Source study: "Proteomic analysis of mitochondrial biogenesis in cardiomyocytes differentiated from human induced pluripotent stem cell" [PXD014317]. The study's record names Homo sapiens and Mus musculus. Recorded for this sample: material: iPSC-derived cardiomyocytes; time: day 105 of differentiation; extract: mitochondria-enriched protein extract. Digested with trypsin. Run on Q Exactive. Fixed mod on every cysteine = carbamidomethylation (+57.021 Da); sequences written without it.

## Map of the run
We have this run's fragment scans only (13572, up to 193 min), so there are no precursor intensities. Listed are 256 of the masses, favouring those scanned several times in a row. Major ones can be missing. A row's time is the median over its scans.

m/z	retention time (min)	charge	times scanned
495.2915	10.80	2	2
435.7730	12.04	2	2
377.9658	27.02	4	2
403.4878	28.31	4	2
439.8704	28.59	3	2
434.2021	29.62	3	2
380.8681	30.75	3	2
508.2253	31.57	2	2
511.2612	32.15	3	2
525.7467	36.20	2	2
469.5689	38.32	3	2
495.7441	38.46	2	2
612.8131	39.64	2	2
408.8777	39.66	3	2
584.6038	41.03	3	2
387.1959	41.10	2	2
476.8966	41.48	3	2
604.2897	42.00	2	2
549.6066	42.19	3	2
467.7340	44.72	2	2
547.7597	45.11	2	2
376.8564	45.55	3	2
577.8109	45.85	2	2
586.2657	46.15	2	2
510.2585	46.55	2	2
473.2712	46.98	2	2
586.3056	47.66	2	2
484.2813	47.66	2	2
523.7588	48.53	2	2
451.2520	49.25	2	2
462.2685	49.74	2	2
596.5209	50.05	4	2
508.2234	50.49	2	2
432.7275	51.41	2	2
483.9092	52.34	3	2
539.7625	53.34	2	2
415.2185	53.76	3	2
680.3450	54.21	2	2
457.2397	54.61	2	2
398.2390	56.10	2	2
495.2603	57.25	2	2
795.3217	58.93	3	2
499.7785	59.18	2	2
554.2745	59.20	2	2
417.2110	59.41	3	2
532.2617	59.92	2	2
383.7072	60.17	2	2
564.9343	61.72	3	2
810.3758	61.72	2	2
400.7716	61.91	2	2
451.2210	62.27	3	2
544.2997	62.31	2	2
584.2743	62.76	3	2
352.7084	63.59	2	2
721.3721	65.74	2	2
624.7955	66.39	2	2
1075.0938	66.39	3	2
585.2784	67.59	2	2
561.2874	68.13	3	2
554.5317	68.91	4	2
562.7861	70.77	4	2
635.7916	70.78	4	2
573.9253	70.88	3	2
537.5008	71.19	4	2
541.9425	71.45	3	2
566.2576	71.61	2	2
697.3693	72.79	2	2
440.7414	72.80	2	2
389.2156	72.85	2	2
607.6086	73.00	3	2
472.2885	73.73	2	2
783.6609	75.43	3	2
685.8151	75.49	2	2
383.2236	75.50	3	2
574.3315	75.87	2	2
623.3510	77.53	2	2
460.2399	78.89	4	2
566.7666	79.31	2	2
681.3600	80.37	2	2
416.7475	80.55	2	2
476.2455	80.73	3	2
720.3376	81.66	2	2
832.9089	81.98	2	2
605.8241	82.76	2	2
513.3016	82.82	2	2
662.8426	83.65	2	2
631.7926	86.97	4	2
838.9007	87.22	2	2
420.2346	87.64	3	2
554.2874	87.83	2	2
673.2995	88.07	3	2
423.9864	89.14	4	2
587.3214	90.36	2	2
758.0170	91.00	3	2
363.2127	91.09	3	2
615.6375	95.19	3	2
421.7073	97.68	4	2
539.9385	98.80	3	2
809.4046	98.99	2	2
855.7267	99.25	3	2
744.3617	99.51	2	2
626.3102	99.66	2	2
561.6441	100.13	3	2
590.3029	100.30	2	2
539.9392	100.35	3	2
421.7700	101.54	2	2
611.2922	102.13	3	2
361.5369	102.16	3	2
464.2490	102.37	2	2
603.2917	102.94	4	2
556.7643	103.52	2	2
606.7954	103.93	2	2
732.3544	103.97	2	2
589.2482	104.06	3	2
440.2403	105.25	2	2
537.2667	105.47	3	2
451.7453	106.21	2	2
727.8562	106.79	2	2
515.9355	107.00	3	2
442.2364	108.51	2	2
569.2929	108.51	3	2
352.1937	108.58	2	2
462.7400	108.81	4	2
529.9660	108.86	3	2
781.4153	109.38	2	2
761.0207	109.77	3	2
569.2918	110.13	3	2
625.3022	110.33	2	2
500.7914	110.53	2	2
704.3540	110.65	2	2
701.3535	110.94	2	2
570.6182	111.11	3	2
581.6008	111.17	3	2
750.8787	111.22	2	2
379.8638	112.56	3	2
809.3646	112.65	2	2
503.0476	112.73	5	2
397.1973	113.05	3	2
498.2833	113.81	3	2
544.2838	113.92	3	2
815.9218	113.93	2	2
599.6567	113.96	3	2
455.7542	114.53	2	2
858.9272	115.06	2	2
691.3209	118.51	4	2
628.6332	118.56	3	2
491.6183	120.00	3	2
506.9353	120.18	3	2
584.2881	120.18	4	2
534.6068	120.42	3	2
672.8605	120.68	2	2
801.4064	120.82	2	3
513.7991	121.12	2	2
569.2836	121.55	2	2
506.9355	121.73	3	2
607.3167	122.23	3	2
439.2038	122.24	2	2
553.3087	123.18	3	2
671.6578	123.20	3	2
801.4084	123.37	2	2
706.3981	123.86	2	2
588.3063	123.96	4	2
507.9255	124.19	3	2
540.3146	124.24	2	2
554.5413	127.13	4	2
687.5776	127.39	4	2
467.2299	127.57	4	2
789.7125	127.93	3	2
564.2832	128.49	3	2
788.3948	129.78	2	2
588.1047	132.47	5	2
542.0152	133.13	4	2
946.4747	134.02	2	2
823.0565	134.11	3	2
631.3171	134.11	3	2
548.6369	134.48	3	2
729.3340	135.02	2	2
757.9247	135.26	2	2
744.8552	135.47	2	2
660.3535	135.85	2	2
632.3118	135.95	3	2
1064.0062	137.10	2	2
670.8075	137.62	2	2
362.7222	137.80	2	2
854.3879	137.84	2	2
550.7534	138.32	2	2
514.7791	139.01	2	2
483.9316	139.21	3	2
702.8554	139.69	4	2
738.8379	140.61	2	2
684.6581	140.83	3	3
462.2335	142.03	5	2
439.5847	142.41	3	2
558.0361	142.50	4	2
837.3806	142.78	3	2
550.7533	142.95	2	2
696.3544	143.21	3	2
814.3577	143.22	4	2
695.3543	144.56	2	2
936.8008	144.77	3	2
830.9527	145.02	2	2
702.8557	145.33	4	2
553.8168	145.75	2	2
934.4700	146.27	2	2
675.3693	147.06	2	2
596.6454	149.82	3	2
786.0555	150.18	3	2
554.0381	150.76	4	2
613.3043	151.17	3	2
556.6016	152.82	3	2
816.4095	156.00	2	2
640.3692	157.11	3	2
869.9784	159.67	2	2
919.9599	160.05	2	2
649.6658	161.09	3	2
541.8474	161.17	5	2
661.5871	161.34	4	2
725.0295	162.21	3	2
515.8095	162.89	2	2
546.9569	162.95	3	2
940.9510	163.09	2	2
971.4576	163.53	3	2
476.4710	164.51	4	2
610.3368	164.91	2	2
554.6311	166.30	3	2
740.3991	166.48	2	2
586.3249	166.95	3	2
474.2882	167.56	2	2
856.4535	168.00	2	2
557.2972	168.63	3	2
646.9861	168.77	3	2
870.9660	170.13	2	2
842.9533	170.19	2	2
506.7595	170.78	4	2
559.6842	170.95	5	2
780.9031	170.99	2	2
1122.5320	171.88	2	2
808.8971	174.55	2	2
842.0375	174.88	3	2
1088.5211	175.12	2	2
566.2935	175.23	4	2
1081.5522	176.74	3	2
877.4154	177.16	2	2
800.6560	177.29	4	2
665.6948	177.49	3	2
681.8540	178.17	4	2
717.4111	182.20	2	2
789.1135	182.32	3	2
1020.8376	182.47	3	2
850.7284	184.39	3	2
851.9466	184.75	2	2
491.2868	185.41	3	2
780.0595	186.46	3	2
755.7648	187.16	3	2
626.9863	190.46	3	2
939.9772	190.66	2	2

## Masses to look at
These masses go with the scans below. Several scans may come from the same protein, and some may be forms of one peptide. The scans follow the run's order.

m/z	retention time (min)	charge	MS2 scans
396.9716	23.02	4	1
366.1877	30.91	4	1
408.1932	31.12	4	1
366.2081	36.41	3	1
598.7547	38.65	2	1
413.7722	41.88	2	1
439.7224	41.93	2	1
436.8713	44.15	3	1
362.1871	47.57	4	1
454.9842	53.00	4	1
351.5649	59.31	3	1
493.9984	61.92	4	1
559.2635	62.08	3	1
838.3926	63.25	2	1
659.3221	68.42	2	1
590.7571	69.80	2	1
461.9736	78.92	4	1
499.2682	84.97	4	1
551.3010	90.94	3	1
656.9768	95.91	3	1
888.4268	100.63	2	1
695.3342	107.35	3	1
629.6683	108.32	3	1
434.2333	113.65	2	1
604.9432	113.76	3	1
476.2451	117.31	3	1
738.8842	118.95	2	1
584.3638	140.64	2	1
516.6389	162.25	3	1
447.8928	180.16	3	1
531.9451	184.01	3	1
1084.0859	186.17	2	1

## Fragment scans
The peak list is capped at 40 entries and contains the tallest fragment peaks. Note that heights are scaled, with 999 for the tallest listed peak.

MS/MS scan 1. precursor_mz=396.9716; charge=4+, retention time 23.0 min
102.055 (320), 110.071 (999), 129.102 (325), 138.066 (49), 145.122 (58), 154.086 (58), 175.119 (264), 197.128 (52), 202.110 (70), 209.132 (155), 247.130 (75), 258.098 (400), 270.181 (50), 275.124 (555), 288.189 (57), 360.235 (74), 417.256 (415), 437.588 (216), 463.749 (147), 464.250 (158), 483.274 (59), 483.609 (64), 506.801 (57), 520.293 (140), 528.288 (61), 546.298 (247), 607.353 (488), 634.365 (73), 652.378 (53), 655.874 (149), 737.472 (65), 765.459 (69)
Candidates, best first:
1) HHPSIRPTLEGGKR	0.99
Source protein: Electron transfer flavoprotein-ubiquinone oxidoreductase, mitochondrial (ETFDH, Q16134)
Explained peaks: imm. H (110.071); b2 (275.124); y11++ (607.353); y4 (417.256); imm. E (102.055); y1 (175.119); y5 (546.298); y12+++ (437.588); b8++ isotope (464.250); y4++ (209.132); y12++ (655.874); b8++ (463.749); b9++ (520.293); a2 (247.130); y3 (360.235); y13+++ isotope (483.609); y5-H2O (528.288); y13+++ (483.274); internal-PSIRPT (652.378); b2++ (138.066)

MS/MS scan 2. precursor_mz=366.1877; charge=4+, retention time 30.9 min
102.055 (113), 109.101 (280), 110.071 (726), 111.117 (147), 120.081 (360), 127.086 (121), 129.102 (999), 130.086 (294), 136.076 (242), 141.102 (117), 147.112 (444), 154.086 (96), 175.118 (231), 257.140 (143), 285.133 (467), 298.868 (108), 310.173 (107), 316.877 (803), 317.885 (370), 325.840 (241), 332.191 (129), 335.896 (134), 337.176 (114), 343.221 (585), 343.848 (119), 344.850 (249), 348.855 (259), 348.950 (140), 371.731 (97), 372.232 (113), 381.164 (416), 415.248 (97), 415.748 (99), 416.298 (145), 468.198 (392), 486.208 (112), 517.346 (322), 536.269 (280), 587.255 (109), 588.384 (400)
Candidates, best first:
1) HFNSM(ox)SGPATLRK	0.99
Source protein: Acyl-coenzyme A thioesterase 9, mitochondrial (ACOT9, Q9Y305)
Explained peaks: y1-H2O (129.102); imm. H (110.071); y6++ (343.221); b2 (285.133); y1 (147.112); b3-H2O (381.164); y5 (588.384); b4-H2O (468.198); imm. F (120.081); y4 (517.346); y1-NH3 (130.086); y3 (416.298); a2 (257.140); b4 (486.208); y8++ isotope (415.748); y7++ (371.731); y8++ (415.248)

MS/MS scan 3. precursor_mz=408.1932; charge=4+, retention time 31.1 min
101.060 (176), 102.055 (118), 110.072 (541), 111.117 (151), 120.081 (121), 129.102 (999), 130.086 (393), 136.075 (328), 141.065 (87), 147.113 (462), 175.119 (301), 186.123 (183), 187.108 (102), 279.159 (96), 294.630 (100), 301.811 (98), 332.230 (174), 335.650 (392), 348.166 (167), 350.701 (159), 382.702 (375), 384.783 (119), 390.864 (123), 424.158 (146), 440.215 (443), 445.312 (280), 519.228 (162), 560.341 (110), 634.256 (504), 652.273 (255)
Candidates, best first:
1) EVHGNDVDGM(ox)DLGKK	0.99
Source protein: Myozenin-2 (MYOZ2, Q9NPC6)
Explained peaks: y1-H2O (129.102); imm. H (110.072); b6-H2O (634.256); y1 (147.113); y8++ (440.215); y1-NH3 (130.086); y7++ (382.702); y4 (445.312); b6 (652.273); internal-GK (186.123); y3 (332.230); b3-H2O (348.166); b5-H2O (519.228); y7-CH4SO++ (350.701); internal-HGND (424.158); a1 (102.055); y5 (560.341)

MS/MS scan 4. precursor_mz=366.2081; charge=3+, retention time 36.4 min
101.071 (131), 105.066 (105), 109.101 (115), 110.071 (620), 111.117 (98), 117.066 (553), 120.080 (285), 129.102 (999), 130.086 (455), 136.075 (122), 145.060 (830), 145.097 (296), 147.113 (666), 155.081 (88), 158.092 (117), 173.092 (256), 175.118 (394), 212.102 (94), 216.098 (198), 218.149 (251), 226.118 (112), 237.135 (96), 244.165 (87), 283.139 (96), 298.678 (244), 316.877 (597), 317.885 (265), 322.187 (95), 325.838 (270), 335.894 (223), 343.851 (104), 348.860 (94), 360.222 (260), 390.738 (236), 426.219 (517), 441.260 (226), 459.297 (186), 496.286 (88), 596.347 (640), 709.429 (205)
Candidates, best first:
1) SGATALHVAAAK	0.99
Source protein: Protein phosphatase 1 regulatory subunit 12B (PPP1R12B, O60237)
Explained peaks: y1-H2O (129.102); b2 (145.060); y1 (147.113); y6 (596.347); imm. H (110.071); a2 (117.066); y1-NH3 (130.086); y3++ (145.097); y4 (360.222); internal-AT (173.092); y2 (218.149); y6++ (298.678); y8++ (390.738); y9++ (441.260); y7 (709.429); b3 (216.098); y5 (459.297); internal-HV (237.135); internal-ALH (322.187); internal-AT-H2O (155.081); y11-H2O++ (496.286)

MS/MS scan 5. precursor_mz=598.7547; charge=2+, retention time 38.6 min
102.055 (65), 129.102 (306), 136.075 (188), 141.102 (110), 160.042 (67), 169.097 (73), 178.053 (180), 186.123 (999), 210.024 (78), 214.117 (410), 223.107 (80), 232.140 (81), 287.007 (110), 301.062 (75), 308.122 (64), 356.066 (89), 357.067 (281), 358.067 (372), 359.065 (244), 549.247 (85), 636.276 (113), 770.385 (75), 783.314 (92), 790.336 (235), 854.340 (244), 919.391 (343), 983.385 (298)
Candidates, best first:
1) NVEAM(ox)SGMEGR	0.99
Source protein: Troponin I, slow skeletal muscle (TNNI1, P19237)
Explained peaks: a2 (186.123); b2 (214.117); y9-CH4SO (919.391); y9 (983.385); y8 (854.340); y6 (636.276); y7 (783.314); y5 (549.247); y2 (232.140); imm. E (102.055)

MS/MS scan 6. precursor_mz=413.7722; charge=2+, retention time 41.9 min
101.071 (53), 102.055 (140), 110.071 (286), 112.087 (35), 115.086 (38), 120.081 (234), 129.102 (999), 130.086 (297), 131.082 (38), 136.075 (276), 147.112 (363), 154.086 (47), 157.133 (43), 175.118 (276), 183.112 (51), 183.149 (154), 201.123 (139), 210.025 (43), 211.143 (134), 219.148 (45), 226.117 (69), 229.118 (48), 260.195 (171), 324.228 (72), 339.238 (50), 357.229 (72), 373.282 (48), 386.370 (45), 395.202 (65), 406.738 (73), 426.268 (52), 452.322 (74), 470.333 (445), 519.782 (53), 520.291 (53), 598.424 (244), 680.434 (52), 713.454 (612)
Candidates, best first:
1) IDKPILK	0.95
Source protein: Large ribosomal subunit protein uL2 (RPL8, P62917) (or a close relative)
Explained peaks: y1-H2O (129.102); y6 (713.454); y4 (470.333); y1 (147.112); y1-NH3 (130.086); y5 (598.424); y2 (260.195); internal-PI-CO (183.149); a2 (201.123); internal-PI (211.143); y4-H2O (452.322); internal-PIL (324.228); y6++ (357.229); b6 (680.434); internal-KPI (339.238); y3 (373.282); b2 (229.118)

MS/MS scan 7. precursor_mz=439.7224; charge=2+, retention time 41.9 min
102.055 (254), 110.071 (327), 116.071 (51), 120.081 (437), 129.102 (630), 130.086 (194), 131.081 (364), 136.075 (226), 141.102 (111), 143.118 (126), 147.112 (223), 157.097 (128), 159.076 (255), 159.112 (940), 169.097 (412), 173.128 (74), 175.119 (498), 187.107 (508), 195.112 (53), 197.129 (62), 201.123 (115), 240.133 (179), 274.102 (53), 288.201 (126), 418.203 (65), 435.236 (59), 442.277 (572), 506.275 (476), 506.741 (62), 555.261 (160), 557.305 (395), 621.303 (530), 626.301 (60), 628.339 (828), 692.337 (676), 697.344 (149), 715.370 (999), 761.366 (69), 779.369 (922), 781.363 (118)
Candidates, best first:
1) VSADAM(ox)LR	0.99
Source protein: Troponin I, slow skeletal muscle (TNNI1, P19237)
Explained peaks: y7-CH4SO (715.370); a2 (159.112); y7 (779.369); y6-CH4SO (628.339); y6 (692.337); y4-CH4SO (442.277); y5 (621.303); b2 (187.107); y1 (175.119); y4 (506.275); b2-H2O (169.097); y5-CH4SO (557.305); internal-SA-CO (131.081); internal-SA (159.076); b3-H2O (240.133); y2 (288.201); y7-H2O (761.366); y3 (435.236); internal-SAD (274.102)

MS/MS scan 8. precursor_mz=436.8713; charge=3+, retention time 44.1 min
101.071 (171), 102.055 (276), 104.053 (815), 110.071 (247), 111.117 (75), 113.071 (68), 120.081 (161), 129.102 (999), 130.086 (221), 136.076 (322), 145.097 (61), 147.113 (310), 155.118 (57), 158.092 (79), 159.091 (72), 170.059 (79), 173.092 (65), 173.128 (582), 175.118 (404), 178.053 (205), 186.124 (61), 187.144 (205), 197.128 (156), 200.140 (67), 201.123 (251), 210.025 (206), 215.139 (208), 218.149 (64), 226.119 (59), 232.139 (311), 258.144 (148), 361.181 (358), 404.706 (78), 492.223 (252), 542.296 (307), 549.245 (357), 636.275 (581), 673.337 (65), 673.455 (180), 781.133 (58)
Relative to scan 5, this peptide measures about 112.10 Da heavier. Shared peaks include that scan's y2, y5 and y6.
Candidates, best first:
1) KNVEAMSGMEGR	0.99
Source protein: Troponin I, slow skeletal muscle (TNNI1, P19237)
Explained peaks: imm. M (104.053); y6 (636.275); y1 (175.118); y3 (361.181); y5 (549.245); y2 (232.139); b5 (542.296); imm. E (102.055); y4 (492.223); y1-NH3 (158.092); b2-H2O++ (113.071); b6 (673.337); b2-NH3 (226.119)

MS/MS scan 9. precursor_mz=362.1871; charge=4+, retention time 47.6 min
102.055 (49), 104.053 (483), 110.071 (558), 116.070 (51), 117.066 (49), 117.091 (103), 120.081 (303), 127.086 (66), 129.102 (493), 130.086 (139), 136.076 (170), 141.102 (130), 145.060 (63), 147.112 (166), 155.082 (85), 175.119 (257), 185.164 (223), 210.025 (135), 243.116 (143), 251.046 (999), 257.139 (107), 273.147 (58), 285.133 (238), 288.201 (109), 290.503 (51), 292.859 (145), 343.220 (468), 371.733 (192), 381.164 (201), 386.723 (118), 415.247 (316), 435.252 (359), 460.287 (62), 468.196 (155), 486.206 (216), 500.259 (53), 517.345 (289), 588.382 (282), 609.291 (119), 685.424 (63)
Compared with scan 2, the neutral mass is about 16.00 Da lighter. Shared peaks include scan 2's b2, b4, y1, y4, y5, y6++, y7++ and y8++.
Candidates, best first:
1) HFNSMSGPATLRK	0.99
Source protein: Acyl-coenzyme A thioesterase 9, mitochondrial (ACOT9, Q9Y305)
Explained peaks: imm. H (110.071); y1-H2O (129.102); imm. M (104.053); y6++ (343.220); y8++ (415.247); imm. F (120.081); y4 (517.345); y5 (588.382); b2 (285.133); b4 (486.206); b3-H2O (381.164); y7++ (371.733); y1 (147.112); b4-H2O (468.196); y1-NH3 (130.086); a2 (257.139); internal-GP (155.082); internal-GP-CO (127.086); internal-SG (145.060); internal-SG-CO (117.066)

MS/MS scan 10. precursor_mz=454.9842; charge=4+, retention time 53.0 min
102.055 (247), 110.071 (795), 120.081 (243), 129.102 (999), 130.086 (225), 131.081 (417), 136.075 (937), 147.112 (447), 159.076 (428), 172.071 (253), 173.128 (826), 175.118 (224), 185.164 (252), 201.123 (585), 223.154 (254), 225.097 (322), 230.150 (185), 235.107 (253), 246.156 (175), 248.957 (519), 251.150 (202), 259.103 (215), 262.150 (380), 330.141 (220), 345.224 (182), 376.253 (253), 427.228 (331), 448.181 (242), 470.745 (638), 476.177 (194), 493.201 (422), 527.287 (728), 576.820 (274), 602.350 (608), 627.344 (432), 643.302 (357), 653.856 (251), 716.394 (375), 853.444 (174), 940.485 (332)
Candidates, best first:
1) ASGNYATVISHNPETKK	0.99
Source protein: Large ribosomal subunit protein uL2 (RPL8, P62917)
Explained peaks: y1-H2O (129.102); imm. Y (136.075); internal-TV-CO (173.128); imm. H (110.071); y9++ (527.287); y8++ (470.745); y5 (602.350); internal-TV (201.123); y1 (147.112); y11++ (627.344); b2 (159.076); b5 (493.201); a2 (131.081); y6 (716.394); y8 (940.485); y7++ (427.228); internal-SH (225.097); y10++ (576.820); internal-YA (235.107); internal-GN (172.071); y3 (376.253); y12-H2O++ (653.856); imm. E (102.055); y1-NH3 (130.086); b4 (330.141); internal-SGN (259.103); b5-NH3 (476.177); internal-TK (230.150); y7 (853.444)

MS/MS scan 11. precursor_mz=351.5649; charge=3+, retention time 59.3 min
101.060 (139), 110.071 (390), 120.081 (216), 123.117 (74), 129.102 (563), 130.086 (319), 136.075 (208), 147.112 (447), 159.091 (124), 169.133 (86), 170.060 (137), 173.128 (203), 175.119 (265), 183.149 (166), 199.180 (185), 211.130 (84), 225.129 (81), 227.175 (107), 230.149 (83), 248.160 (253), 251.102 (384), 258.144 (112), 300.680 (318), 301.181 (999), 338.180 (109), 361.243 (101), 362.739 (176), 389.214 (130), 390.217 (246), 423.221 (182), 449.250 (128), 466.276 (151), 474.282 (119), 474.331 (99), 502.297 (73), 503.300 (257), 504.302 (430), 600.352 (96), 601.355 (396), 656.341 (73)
Candidates, best first:
1) KSLHLLLTK	0.99
Source protein: Popeye domain-containing protein 2 (POPDC2, Q9HBU9)
Explained peaks: y1-H2O (129.102); y1 (147.112); imm. H (110.071); y1-NH3 (130.086); y2 (248.160); y6++ (362.739); b4 (466.276); b4-NH3 (449.250); internal-SLH (338.180); y3 (361.243); y4 (474.331); y2-H2O (230.149); b4-NH3++ (225.129)

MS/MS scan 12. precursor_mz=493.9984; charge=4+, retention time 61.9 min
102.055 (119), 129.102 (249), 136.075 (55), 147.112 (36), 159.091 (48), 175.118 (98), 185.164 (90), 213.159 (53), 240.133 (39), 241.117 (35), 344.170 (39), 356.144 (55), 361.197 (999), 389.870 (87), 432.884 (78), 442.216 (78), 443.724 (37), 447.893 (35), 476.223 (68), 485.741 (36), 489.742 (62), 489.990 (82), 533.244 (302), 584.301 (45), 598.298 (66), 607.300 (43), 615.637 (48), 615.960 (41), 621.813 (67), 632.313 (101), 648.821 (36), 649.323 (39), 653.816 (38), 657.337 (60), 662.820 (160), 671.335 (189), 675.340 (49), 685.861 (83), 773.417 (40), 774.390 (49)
Candidates, best first:
1) KEDTEKERPVEVGDWR	0.99
Source protein: Troponin I, slow skeletal muscle (TNNI1, P19237)
Explained peaks: y2 (361.197); y4 (533.244); b11++ (671.335); b11-NH3++ (662.820); imm. E (102.055); y5 (632.313); y1 (175.118); y11++ (685.861); parent-NH3++++ isotope (489.990); y3 (476.223); y10++ (621.813); b10-NH3++ (598.298); parent-NH3++++ (489.742); b3-NH3 (356.144); imm. W (159.091); y2-NH3 (344.170); b2-H2O (240.133); b2-NH3 (241.117); b11+++ (447.893)

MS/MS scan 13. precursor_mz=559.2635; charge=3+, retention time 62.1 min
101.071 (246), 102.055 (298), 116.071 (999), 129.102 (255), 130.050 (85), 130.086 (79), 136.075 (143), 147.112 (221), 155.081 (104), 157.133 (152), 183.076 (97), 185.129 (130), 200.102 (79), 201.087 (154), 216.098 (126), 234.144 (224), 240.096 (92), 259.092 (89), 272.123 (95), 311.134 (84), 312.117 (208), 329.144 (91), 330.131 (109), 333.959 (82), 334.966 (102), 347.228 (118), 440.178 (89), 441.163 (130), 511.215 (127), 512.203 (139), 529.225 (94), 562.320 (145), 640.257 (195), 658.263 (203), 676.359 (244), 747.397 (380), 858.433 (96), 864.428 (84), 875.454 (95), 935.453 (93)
Candidates, best first:
1) QAEEAEEQSNVNLSK	0.99
Source protein: Myosin-1 (MYH1, P12882)
Explained peaks: imm. E (102.055); y1-H2O (129.102); a1 (101.071); y2 (234.144); y1 (147.112); b3-NH3 (312.117); b6 (658.263); b6-H2O (640.257); b4-NH3 (441.163); b5-H2O (511.215); y3 (347.228); b2-NH3 (183.076); b5 (529.225); b3 (329.144); b4-H2O (440.178); b3-H2O (311.134); b2 (200.102); y1-NH3 (130.086)

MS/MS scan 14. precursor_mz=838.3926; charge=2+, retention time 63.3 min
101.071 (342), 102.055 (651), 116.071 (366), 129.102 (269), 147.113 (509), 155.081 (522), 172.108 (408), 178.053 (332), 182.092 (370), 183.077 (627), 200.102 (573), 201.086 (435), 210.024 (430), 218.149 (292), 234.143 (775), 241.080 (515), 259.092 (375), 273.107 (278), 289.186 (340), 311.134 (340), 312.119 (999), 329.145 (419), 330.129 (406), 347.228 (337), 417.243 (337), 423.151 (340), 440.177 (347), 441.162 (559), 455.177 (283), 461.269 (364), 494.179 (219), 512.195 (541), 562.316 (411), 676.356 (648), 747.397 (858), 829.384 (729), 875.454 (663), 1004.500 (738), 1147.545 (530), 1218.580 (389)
Same neutral mass as scan 13, at another charge. Recurring here: that scan's b2, b3, y1, y2 and y3.
Candidates, best first:
1) QAEEAEEQSNVNLSK	0.99
Source protein: Myosin-1 (MYH1, P12882)
Explained peaks: b3-NH3 (312.119); y2 (234.143); parent-H2O++ (829.384); imm. E (102.055); b2-NH3 (183.077); b2 (200.102); b4-NH3 (441.162); b5-NH3 (512.195); y10 (1147.545); internal-EE-H2O (241.080); y1 (147.113); internal-AE (201.086); b3 (329.145); a2 (172.108); internal-AEE (330.129); y11 (1218.580); internal-EE (259.092); b2-H2O (182.092); y4 (461.269); b4-H2O (440.177); a1 (101.071); b3-H2O (311.134); y3 (347.228); y1-H2O (129.102)

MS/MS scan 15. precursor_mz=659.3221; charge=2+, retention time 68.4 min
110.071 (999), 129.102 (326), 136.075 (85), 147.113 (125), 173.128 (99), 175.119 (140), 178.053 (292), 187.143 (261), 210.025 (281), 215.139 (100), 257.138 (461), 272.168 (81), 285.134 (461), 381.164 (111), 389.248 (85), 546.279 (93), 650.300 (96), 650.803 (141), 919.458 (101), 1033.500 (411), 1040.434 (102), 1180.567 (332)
Candidates, best first:
1) HFNSMSGPATLR	0.90
Source protein: Acyl-coenzyme A thioesterase 9, mitochondrial (ACOT9, Q9Y305)
Explained peaks: imm. H (110.071); b2 (285.134); a2 (257.138); y10 (1033.500); y11 (1180.567); internal-TL-CO (187.143); parent-NH3++ (650.803); y1 (175.119); b3-H2O (381.164); y9 (919.458); internal-TL (215.139); y3 (389.248)

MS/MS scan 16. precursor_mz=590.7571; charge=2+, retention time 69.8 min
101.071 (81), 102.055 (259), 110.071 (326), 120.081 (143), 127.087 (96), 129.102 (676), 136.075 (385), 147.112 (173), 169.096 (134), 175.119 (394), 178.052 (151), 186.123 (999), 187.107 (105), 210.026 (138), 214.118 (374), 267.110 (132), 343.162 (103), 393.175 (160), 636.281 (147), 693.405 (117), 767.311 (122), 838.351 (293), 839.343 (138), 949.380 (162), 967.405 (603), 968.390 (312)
Against scan 5, the neutral mass is about 16.00 Da lighter. Recurring here: that scan's b2 and y6. Moved by the same mass: scan 5's y7 to 767.311, y8 to 838.351, y9 to 967.405.
Candidates, best first:
1) NVEAMSGMEGR	0.99
Source protein: Troponin I, slow skeletal muscle (TNNI1, P19237)
Explained peaks: a2 (186.123); y9 (967.405); y1 (175.119); b2 (214.118); y8 (838.351); imm. E (102.055); b9 (949.380); y6 (636.281); y7 (767.311); b3 (343.162)

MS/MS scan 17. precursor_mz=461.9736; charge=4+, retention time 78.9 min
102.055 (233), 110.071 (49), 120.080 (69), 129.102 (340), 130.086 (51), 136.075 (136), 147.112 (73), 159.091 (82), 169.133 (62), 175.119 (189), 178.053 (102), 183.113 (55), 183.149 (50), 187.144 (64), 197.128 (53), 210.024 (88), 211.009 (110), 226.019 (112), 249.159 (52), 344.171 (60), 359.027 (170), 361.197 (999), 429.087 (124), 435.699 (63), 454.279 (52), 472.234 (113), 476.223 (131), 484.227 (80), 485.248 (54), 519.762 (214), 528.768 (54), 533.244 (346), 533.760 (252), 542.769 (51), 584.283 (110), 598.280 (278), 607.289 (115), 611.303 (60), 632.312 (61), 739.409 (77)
Compared with scan 12, the neutral mass is about 128.10 Da lighter. Recurring here: scan 12's y1, y2, y3, y4 and y5. Moved by the same mass, divided by the ion's charge: scan 12's b11++ to 607.289 (b10++ here).
Candidates, best first:
1) EDTEKERPVEVGDWR	0.90
Source protein: Troponin I, slow skeletal muscle (TNNI1, P19237)
Explained peaks: y2 (361.197); y4 (533.244); b10-H2O++ (598.280); b9-H2O++ (533.760); a1 (102.055); y1 (175.119); y3 (476.223); b10++ (607.289); imm. W (159.091); b8-H2O++ (484.227); b7-H2O++ (435.699); internal-PV-CO (169.133); y5 (632.312); y2-NH3 (344.171); internal-PV (197.128); b9++ (542.769)

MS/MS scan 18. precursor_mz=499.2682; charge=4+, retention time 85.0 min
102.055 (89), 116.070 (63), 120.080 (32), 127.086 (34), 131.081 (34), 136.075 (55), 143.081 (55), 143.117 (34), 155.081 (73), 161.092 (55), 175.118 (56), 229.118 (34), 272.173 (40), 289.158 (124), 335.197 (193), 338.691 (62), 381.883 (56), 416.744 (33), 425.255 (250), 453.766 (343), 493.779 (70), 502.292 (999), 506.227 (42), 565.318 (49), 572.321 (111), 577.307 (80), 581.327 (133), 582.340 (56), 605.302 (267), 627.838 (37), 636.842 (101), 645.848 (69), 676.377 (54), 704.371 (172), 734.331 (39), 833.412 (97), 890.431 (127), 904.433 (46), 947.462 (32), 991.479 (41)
Candidates, best first:
1) ADRYVVEGTPGPGLGPRPR	0.99
Source protein: Synaptopodin 2-like protein (SYNPO2L, Q9H987)
Explained peaks: y10++ (502.292); y9++ (453.766); b5 (605.302); y8++ (425.255); y10+++ (335.197); b6 (704.371); y12++ (581.327); b8 (890.431); y12-H2O++ (572.321); y13-H2O++ (636.842); b7 (833.412); imm. E (102.055); a5 (577.307); internal-PG (155.081); y10-NH3++ (493.779); y13++ (645.848); y5 (582.340); y1 (175.118); imm. Y (136.075); a6 (676.377); y5-NH3 (565.318); b9 (991.479); y2 (272.173); internal-PG-CO (127.086); internal-VE (229.118); y8-NH3++ (416.744)

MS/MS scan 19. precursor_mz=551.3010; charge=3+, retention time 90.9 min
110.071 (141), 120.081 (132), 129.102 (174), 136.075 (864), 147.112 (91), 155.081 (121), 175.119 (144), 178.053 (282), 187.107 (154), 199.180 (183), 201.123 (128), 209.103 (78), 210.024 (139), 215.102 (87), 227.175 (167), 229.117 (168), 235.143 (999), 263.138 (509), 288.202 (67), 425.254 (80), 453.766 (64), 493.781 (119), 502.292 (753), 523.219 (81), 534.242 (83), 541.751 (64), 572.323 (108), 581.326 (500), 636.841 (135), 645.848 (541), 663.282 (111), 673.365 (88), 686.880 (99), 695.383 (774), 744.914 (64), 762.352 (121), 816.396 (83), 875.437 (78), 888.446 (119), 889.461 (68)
Relative to scan 18, the neutral mass is about 342.16 Da lighter. Shared peaks include scan 18's y1, y8++, y9++, y10++, y12++ and y13++. Shifted by that mass: scan 18's b5 to 263.138 (b2 here).
Candidates, best first:
1) YVVEGTPGPGLGPRPR	0.99
Source protein: Synaptopodin 2-like protein (SYNPO2L, Q9H987)
Explained peaks: a2 (235.143); imm. Y (136.075); y14++ (695.383); y10++ (502.292); y13++ (645.848); b2 (263.138); y12++ (581.326); internal-VE (229.117); y1 (175.119); y13-H2O++ (636.841); internal-VE-CO (201.123); internal-PG (155.081); y10-NH3++ (493.781); y12-H2O++ (572.323); y8++ (425.254); y9++ (453.766); y15++ (744.914)

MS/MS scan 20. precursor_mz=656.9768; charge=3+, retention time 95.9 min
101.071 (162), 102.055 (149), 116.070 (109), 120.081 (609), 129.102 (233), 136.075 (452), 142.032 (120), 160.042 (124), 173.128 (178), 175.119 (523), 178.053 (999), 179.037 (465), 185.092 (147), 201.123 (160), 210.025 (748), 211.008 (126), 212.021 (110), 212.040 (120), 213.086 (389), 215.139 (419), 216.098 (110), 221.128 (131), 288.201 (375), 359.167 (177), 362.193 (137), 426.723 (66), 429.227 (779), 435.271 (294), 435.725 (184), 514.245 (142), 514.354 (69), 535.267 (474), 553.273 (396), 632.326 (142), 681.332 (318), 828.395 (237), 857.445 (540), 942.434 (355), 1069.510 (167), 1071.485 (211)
Candidates, best first:
1) RSDKYTFENFQYQSR	0.99
Source protein: Myozenin-2 (MYOZ2, Q9NPC6)
Explained peaks: imm. F (120.081); y1 (175.119); y4-H2O (535.267); imm. Y (136.075); y4 (553.273); y7 (942.434); y5 (681.332); y6 (828.395); y8 (1071.485); b3 (359.167); imm. Q (101.071); imm. E (102.055); b8++ (514.245)

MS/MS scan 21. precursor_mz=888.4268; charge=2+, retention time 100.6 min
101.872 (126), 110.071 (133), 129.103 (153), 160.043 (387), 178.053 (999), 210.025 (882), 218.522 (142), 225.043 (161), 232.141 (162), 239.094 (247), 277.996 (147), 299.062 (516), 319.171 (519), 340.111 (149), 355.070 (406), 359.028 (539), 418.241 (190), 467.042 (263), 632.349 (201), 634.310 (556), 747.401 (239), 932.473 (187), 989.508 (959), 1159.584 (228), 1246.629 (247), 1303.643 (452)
Candidates, best first:
1) ASEGQGSGLGGQLSEVSGR	0.99
Source protein: Synaptopodin 2-like protein (SYNPO2L, Q9H987)
Explained peaks: y10 (989.508); y6 (634.310); y3 (319.171); y14 (1303.643); y13 (1246.629); y7 (747.401); y12 (1159.584); y4 (418.241); y9 (932.473); y2 (232.141)

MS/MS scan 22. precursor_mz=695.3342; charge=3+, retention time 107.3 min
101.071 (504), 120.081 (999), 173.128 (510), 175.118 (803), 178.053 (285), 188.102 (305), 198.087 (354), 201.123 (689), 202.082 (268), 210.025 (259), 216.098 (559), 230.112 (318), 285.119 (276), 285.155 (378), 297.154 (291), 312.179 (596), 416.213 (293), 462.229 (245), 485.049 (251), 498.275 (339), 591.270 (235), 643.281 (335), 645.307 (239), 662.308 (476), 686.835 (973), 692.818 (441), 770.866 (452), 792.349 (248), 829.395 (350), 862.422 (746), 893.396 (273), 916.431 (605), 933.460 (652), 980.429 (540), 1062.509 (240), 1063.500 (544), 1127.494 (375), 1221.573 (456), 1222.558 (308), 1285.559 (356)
Candidates, best first:
1) LSNTQGVVSAFSTM(ox)M(ox)SVHR	0.99
Source protein: ATP synthase peripheral stalk subunit OSCP, mitochondrial (ATP5PO, P48047)
Explained peaks: imm. F (120.081); y1 (175.118); b2 (201.123); y8-CH4SO (916.431); y2 (312.179); y9-CH4SO (1063.500); y8 (980.429); a2 (173.128); imm. Q (101.071); y14++ (770.866); y12++ (692.818); internal-QGV (285.155); y9 (1127.494); y11 (1285.559); y7-CH4SO (829.395); y4 (498.275); y11++ (643.281); internal-TQ (230.112); b4 (416.213); b3-H2O (297.154); y7 (893.396); internal-SN (202.082); y6 (792.349); y5 (645.307)
Looks chimeric with: QSLEASLAETEGR, 2+, precursor 695.85. Ions: b2 (216.098); y4 (462.229); y5 (591.270); y6 (662.308); y8 (862.422); y9 (933.460); y10 (1062.509)

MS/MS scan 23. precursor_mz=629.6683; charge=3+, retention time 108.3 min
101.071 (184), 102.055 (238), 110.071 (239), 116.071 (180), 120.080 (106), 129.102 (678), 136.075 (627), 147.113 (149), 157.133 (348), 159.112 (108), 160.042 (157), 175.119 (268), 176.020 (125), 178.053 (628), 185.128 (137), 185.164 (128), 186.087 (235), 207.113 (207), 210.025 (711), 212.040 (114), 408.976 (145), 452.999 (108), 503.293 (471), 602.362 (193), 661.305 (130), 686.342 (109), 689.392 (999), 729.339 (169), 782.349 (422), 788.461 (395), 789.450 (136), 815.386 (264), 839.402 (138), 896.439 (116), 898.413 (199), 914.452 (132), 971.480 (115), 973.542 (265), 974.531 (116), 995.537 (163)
Candidates, best first:
1) GSDGKLQEVGQVSVSLQR	0.99
Source protein: Integrin alpha-V (ITGAV, P06756)
Explained peaks: y6 (689.392); y4 (503.293); y7 (788.461); y1 (175.119); y9 (973.542); b8 (815.386); imm. E (102.055); y5 (602.362); imm. Q (101.071); b9 (914.452); b9-H2O (896.439); b10 (971.480); b7 (686.342)

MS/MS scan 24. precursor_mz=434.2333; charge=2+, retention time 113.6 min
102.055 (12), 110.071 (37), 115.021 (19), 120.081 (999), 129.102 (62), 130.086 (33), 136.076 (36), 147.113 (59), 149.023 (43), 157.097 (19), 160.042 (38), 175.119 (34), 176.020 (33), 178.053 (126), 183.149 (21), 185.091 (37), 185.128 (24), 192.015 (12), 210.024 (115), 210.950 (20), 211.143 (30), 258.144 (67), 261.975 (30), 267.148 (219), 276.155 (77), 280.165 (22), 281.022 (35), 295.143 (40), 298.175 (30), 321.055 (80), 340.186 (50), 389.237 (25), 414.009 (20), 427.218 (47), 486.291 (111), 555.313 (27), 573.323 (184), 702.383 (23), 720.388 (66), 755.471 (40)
Candidates, best first:
1) FFSPELK	0.80
2) FFSPLEK	0.15
These differ by one swap of neighbours.
Source protein: Zinc finger and BTB domain-containing protein 21 (ZBTB21, Q9ULJ3), if the peptide is right
Explained peaks (top candidate): imm. F (120.081); a2 (267.148); y5 (573.323); y4 (486.291); y6 (720.388); y1-H2O (129.102); y1 (147.113); internal-PEL (340.186); internal-SPEL (427.218); b2 (295.143); internal-SP (185.091); y1-NH3 (130.086); y5-H2O (555.313); y3 (389.237); y6-H2O (702.383); internal-SP-CO (157.097); imm. E (102.055)

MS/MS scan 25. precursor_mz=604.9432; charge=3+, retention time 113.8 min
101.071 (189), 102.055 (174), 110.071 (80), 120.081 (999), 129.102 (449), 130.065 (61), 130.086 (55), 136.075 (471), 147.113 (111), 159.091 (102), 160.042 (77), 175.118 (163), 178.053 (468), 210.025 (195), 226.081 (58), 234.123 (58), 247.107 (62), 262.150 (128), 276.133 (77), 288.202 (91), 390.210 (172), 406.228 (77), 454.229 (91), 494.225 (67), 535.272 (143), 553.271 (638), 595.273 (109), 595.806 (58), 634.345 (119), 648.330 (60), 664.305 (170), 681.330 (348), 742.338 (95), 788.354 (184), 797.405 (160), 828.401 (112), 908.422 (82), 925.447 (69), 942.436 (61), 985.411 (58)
Relative to scan 20, the neutral mass is about 156.10 Da lighter. Shared peaks include that scan's y1, y4, y5, y6 and y7.
Candidates, best first:
1) SDKYTFENFQYQSR	0.99
Source protein: Myozenin-2 (MYOZ2, Q9NPC6)
Explained peaks: imm. F (120.081); y4 (553.271); imm. Y (136.075); y5 (681.330); imm. Q (101.071); imm. E (102.055); y3 (390.210); y5-NH3 (664.305); y1 (175.118); y4-H2O (535.272); y2 (262.150); y6 (828.401); b5 (595.273); b6 (742.338); internal-FQ (276.133); b4 (494.225); y7 (942.436); b8 (985.411)

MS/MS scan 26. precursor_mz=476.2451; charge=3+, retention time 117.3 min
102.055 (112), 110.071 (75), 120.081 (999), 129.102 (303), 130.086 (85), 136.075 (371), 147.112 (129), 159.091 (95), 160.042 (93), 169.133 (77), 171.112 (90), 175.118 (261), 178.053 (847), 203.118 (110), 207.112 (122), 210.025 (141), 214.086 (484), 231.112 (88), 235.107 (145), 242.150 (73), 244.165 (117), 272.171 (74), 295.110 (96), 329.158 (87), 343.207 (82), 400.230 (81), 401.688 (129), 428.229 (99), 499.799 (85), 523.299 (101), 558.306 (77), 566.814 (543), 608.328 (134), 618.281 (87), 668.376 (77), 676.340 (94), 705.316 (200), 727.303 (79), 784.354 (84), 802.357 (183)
Candidates, best first:
1) FM(ox)SFVNPLSGRR	0.90
Source protein: Myozenin-2 (MYOZ2, Q9NPC6)
Explained peaks: imm. F (120.081); y10++ (566.814); y1 (175.118); y9++ (523.299); b2 (295.110); b2-CH4SO (231.112); y6++ (343.207); y7++ (400.230); y10-NH3++ (558.306)

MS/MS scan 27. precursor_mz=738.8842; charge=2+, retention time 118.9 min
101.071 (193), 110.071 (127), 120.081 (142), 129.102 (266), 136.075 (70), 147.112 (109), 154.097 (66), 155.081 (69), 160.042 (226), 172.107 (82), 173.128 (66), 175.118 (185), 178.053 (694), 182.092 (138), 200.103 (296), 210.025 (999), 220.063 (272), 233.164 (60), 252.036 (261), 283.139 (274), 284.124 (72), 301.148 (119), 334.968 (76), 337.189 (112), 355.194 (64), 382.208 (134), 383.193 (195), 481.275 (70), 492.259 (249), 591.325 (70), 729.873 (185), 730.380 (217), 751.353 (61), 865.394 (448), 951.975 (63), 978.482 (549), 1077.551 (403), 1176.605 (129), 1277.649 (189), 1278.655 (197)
Candidates, best first:
1) QATVVLNCVGPYR	0.99
Source protein: Saccharopine dehydrogenase-like oxidoreductase (SCCPDH, Q8NBX0)
Explained peaks: y8 (978.482); y7 (865.394); y9 (1077.551); b2 (200.103); b3-H2O (283.139); y4 (492.259); parent-NH3++ (730.380); y11 isotope (1278.655); b4-NH3 (383.193); a1 (101.071); y11 (1277.649); y1 (175.118); parent-H2O++ (729.873); b2-H2O (182.092); b4-H2O (382.208); y10 (1176.605); b3 (301.148); a2 (172.107); b3-NH3 (284.124); b5-H2O (481.275); y5 (591.325); imm. Y (136.075); internal-GP (155.081); y6 (751.353)

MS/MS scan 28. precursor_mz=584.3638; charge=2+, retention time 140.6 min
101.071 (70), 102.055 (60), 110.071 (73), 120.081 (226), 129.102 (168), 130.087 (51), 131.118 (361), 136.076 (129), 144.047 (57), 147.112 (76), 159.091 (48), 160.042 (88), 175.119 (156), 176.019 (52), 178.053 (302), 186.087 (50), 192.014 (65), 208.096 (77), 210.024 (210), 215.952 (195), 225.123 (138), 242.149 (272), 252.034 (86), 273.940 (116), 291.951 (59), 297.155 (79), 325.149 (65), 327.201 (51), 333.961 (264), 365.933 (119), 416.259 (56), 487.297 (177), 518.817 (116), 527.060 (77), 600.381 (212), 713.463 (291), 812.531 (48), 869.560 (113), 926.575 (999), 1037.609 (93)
Candidates, best first:
1) LQGGVLLAQIR	0.99
Source protein: Lysosomal acid phosphatase (ACP2, P11117)
Explained peaks: y9 (926.575); y6 (713.463); b2 (242.149); y5 (600.381); y4 (487.297); y1 (175.119); b2-NH3 (225.123); y8 (869.560); y10-NH3 (1037.609); imm. Q (101.071); y3 (416.259); internal-GGVL (327.201); internal-QG (186.087); y7 (812.531)

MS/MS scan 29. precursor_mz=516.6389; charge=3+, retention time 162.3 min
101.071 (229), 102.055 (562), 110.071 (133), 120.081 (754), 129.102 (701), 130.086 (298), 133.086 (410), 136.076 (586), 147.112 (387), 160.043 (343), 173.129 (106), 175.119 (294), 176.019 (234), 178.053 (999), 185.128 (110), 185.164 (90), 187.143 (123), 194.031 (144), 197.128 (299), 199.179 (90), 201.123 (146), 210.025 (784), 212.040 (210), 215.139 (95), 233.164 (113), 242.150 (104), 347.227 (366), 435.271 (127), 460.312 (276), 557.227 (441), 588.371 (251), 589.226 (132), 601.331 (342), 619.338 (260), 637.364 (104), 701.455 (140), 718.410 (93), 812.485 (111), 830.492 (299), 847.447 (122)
Candidates, best first:
1) KFLETVELQISLK	0.99
Source protein: Large ribosomal subunit protein uL1 (RPL10A, P62906)
Explained peaks: imm. F (120.081); y1-H2O (129.102); imm. E (102.055); y1 (147.112); y3 (347.227); b5-H2O (601.331); y7 (830.492); y1-NH3 (130.086); y4 (460.312); b5 (619.338); y5 (588.371); imm. Q (101.071); y6 (701.455); b7 (847.447); y7-H2O (812.485); b6 (718.410)

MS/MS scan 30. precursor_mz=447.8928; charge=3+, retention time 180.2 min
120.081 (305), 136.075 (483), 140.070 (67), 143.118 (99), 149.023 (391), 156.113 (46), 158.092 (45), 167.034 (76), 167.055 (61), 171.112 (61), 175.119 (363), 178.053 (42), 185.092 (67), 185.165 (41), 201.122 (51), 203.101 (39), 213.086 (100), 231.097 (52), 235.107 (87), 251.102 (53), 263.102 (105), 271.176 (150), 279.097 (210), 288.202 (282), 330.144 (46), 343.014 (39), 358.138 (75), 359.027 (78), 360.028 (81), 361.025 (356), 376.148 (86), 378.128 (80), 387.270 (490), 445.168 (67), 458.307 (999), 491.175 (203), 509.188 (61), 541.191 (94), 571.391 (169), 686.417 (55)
Candidates, best first:
1) ETYDFDIAVLR	0.99
Source protein: Coagulation factor X (F10, P00742)
Explained peaks: y4 (458.307); y3 (387.270); imm. Y (136.075); y1 (175.119); imm. F (120.081); y2 (288.202); internal-YD (279.097); b4-H2O (491.175); y5 (571.391); y2-NH3 (271.176); internal-DF (263.102); b2-H2O (213.086); internal-AV-CO (143.118); internal-YDFD (541.191); internal-DF-CO (235.107); b3-H2O (376.148); internal-DFD (378.128); internal-AV (171.112); b4 (509.188); y6 (686.417); internal-YD-CO (251.102); b2 (231.097); y1-NH3 (158.092); a2 (203.101)

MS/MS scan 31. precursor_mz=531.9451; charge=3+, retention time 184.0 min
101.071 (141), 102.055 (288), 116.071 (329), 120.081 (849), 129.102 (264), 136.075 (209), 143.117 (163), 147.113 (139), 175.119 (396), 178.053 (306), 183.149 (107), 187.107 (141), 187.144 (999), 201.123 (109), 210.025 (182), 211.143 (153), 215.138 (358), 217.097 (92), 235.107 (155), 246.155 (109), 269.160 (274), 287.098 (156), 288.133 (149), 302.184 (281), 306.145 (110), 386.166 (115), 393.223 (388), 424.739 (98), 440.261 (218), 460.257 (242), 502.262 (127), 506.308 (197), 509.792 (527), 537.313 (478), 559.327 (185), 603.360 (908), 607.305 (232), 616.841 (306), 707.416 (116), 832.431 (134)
Candidates, best first:
1) TIFSALENDPLFAR	0.99
Source protein: Peroxisomal acyl-coenzyme A oxidase 3 (ACOX3, O15254)
Explained peaks: a2 (187.144); y5 (603.360); imm. F (120.081); y1 (175.119); y3 (393.223); b2 (215.138); imm. E (102.055); y5++ (302.184); y4 (506.308); internal-FS (235.107); internal-PL (211.143); internal-FSA-H2O (288.133); y7 (832.431); b5-H2O (502.262); internal-FSA (306.145); y2 (246.155); internal-PL-CO (183.149); internal-FS-H2O (217.097)
Looks chimeric with: LLGQFTLIGIPPAPR, 3+, precursor 531.65. Ions: y4 (440.261); y5 (537.313); b5 (559.327); y7 (707.416)

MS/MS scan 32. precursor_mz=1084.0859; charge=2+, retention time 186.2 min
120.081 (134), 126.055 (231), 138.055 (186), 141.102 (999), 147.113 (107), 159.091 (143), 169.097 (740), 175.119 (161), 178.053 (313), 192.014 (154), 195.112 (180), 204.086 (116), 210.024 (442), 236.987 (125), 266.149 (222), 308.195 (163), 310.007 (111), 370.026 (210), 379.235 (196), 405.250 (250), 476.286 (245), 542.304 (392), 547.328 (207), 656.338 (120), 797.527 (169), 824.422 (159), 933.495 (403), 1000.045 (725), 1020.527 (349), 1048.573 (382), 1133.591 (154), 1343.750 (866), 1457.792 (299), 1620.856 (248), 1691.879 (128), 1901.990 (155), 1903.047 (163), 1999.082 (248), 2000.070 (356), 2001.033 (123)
Candidates, best first:
1) APPPIAYNPLLSPFFPQAAR	0.99
Source protein: Synaptopodin 2-like protein (SYNPO2L, Q9H987)
Explained peaks: a2 (141.102); y12 (1343.750); b2 (169.097); y18++ (1000.045); y8 (933.495); y5 (542.304); y19++ (1048.573); y18 isotope (2000.070); y9 (1020.527); y13 (1457.792); internal-PPPI (405.250); y14 (1620.856); y18 (1999.082); b5 (476.286); b3 (266.149); b6 (547.328); internal-PPIA (379.235); internal-PP (195.112); internal-PPI (308.195); y1 (175.119); b8 (824.422); imm. F (120.081); y15 (1691.879); internal-PPIAYN (656.338)

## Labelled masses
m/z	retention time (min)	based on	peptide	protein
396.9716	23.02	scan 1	HHPSIRPTLEGGKR	ETFDH
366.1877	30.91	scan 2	HFNSM(ox)SGPATLRK	ACOT9
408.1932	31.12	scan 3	EVHGNDVDGM(ox)DLGKK	MYOZ2
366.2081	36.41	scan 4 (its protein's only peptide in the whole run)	SGATALHVAAAK	PPP1R12B (rests on one peptide)
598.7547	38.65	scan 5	NVEAM(ox)SGMEGR	TNNI1
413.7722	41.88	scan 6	IDKPILK	RPL8 (or a close relative)
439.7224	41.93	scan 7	VSADAM(ox)LR	TNNI1
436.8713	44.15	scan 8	KNVEAMSGMEGR	TNNI1
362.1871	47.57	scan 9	HFNSMSGPATLRK	ACOT9
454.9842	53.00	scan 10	ASGNYATVISHNPETKK	RPL8
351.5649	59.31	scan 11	KSLHLLLTK	POPDC2
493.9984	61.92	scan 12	KEDTEKERPVEVGDWR	TNNI1
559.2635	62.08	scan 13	QAEEAEEQSNVNLSK	MYH1
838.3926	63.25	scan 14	QAEEAEEQSNVNLSK	MYH1
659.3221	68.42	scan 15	HFNSMSGPATLR	ACOT9
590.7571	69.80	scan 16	NVEAMSGMEGR	TNNI1
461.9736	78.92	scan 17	EDTEKERPVEVGDWR	TNNI1
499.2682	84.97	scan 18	ADRYVVEGTPGPGLGPRPR	SYNPO2L
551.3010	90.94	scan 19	YVVEGTPGPGLGPRPR	SYNPO2L
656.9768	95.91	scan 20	RSDKYTFENFQYQSR	MYOZ2
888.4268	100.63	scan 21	ASEGQGSGLGGQLSEVSGR	SYNPO2L
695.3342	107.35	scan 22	LSNTQGVVSAFSTM(ox)M(ox)SVHR	ATP5PO
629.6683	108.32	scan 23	GSDGKLQEVGQVSVSLQR	ITGAV
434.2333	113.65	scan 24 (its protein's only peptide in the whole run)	FFSPELK (uncertain)	ZBTB21, if the peptide is right (rests on one peptide)
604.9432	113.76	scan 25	SDKYTFENFQYQSR	MYOZ2
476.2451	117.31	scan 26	FM(ox)SFVNPLSGRR	MYOZ2
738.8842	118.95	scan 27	QATVVLNCVGPYR	SCCPDH
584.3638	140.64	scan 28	LQGGVLLAQIR	ACP2
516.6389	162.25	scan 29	KFLETVELQISLK	RPL10A
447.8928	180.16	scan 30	ETYDFDIAVLR	F10
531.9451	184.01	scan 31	TIFSALENDPLFAR	ACOX3
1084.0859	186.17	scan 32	APPPIAYNPLLSPFFPQAAR	SYNPO2L

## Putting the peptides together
- Scans 2, 9 and 15: 2 peptides of Acyl-coenzyme A thioesterase 9, mitochondrial (ACOT9, Q9Y305). These scans cover residues 421-433 of its 439 residues.
- Scans 3, 20, 25 and 26: 4 peptides of Myozenin-2 (MYOZ2, Q9NPC6). These scans cover residues 21-35, 64-78 and 219-230 of its 264 residues.
- Scans 5, 7, 8, 12, 16 and 17: 5 peptides of Troponin I, slow skeletal muscle (TNNI1, P19237). These scans cover residues 118-125 and 147-174 of its 187 residues.
- Scans 6 and 10: 2 peptides of Large ribosomal subunit protein uL2 (RPL8, P62917). These scans cover residues 129-145 and 175-181 of its 257 residues. 1 of the peptides could also come from a close relative.
- Scans 18, 19, 21 and 32: 4 peptides of Synaptopodin 2-like protein (SYNPO2L, Q9H987). These scans cover residues 368-386, 769-787 and 807-826 of its 977 residues.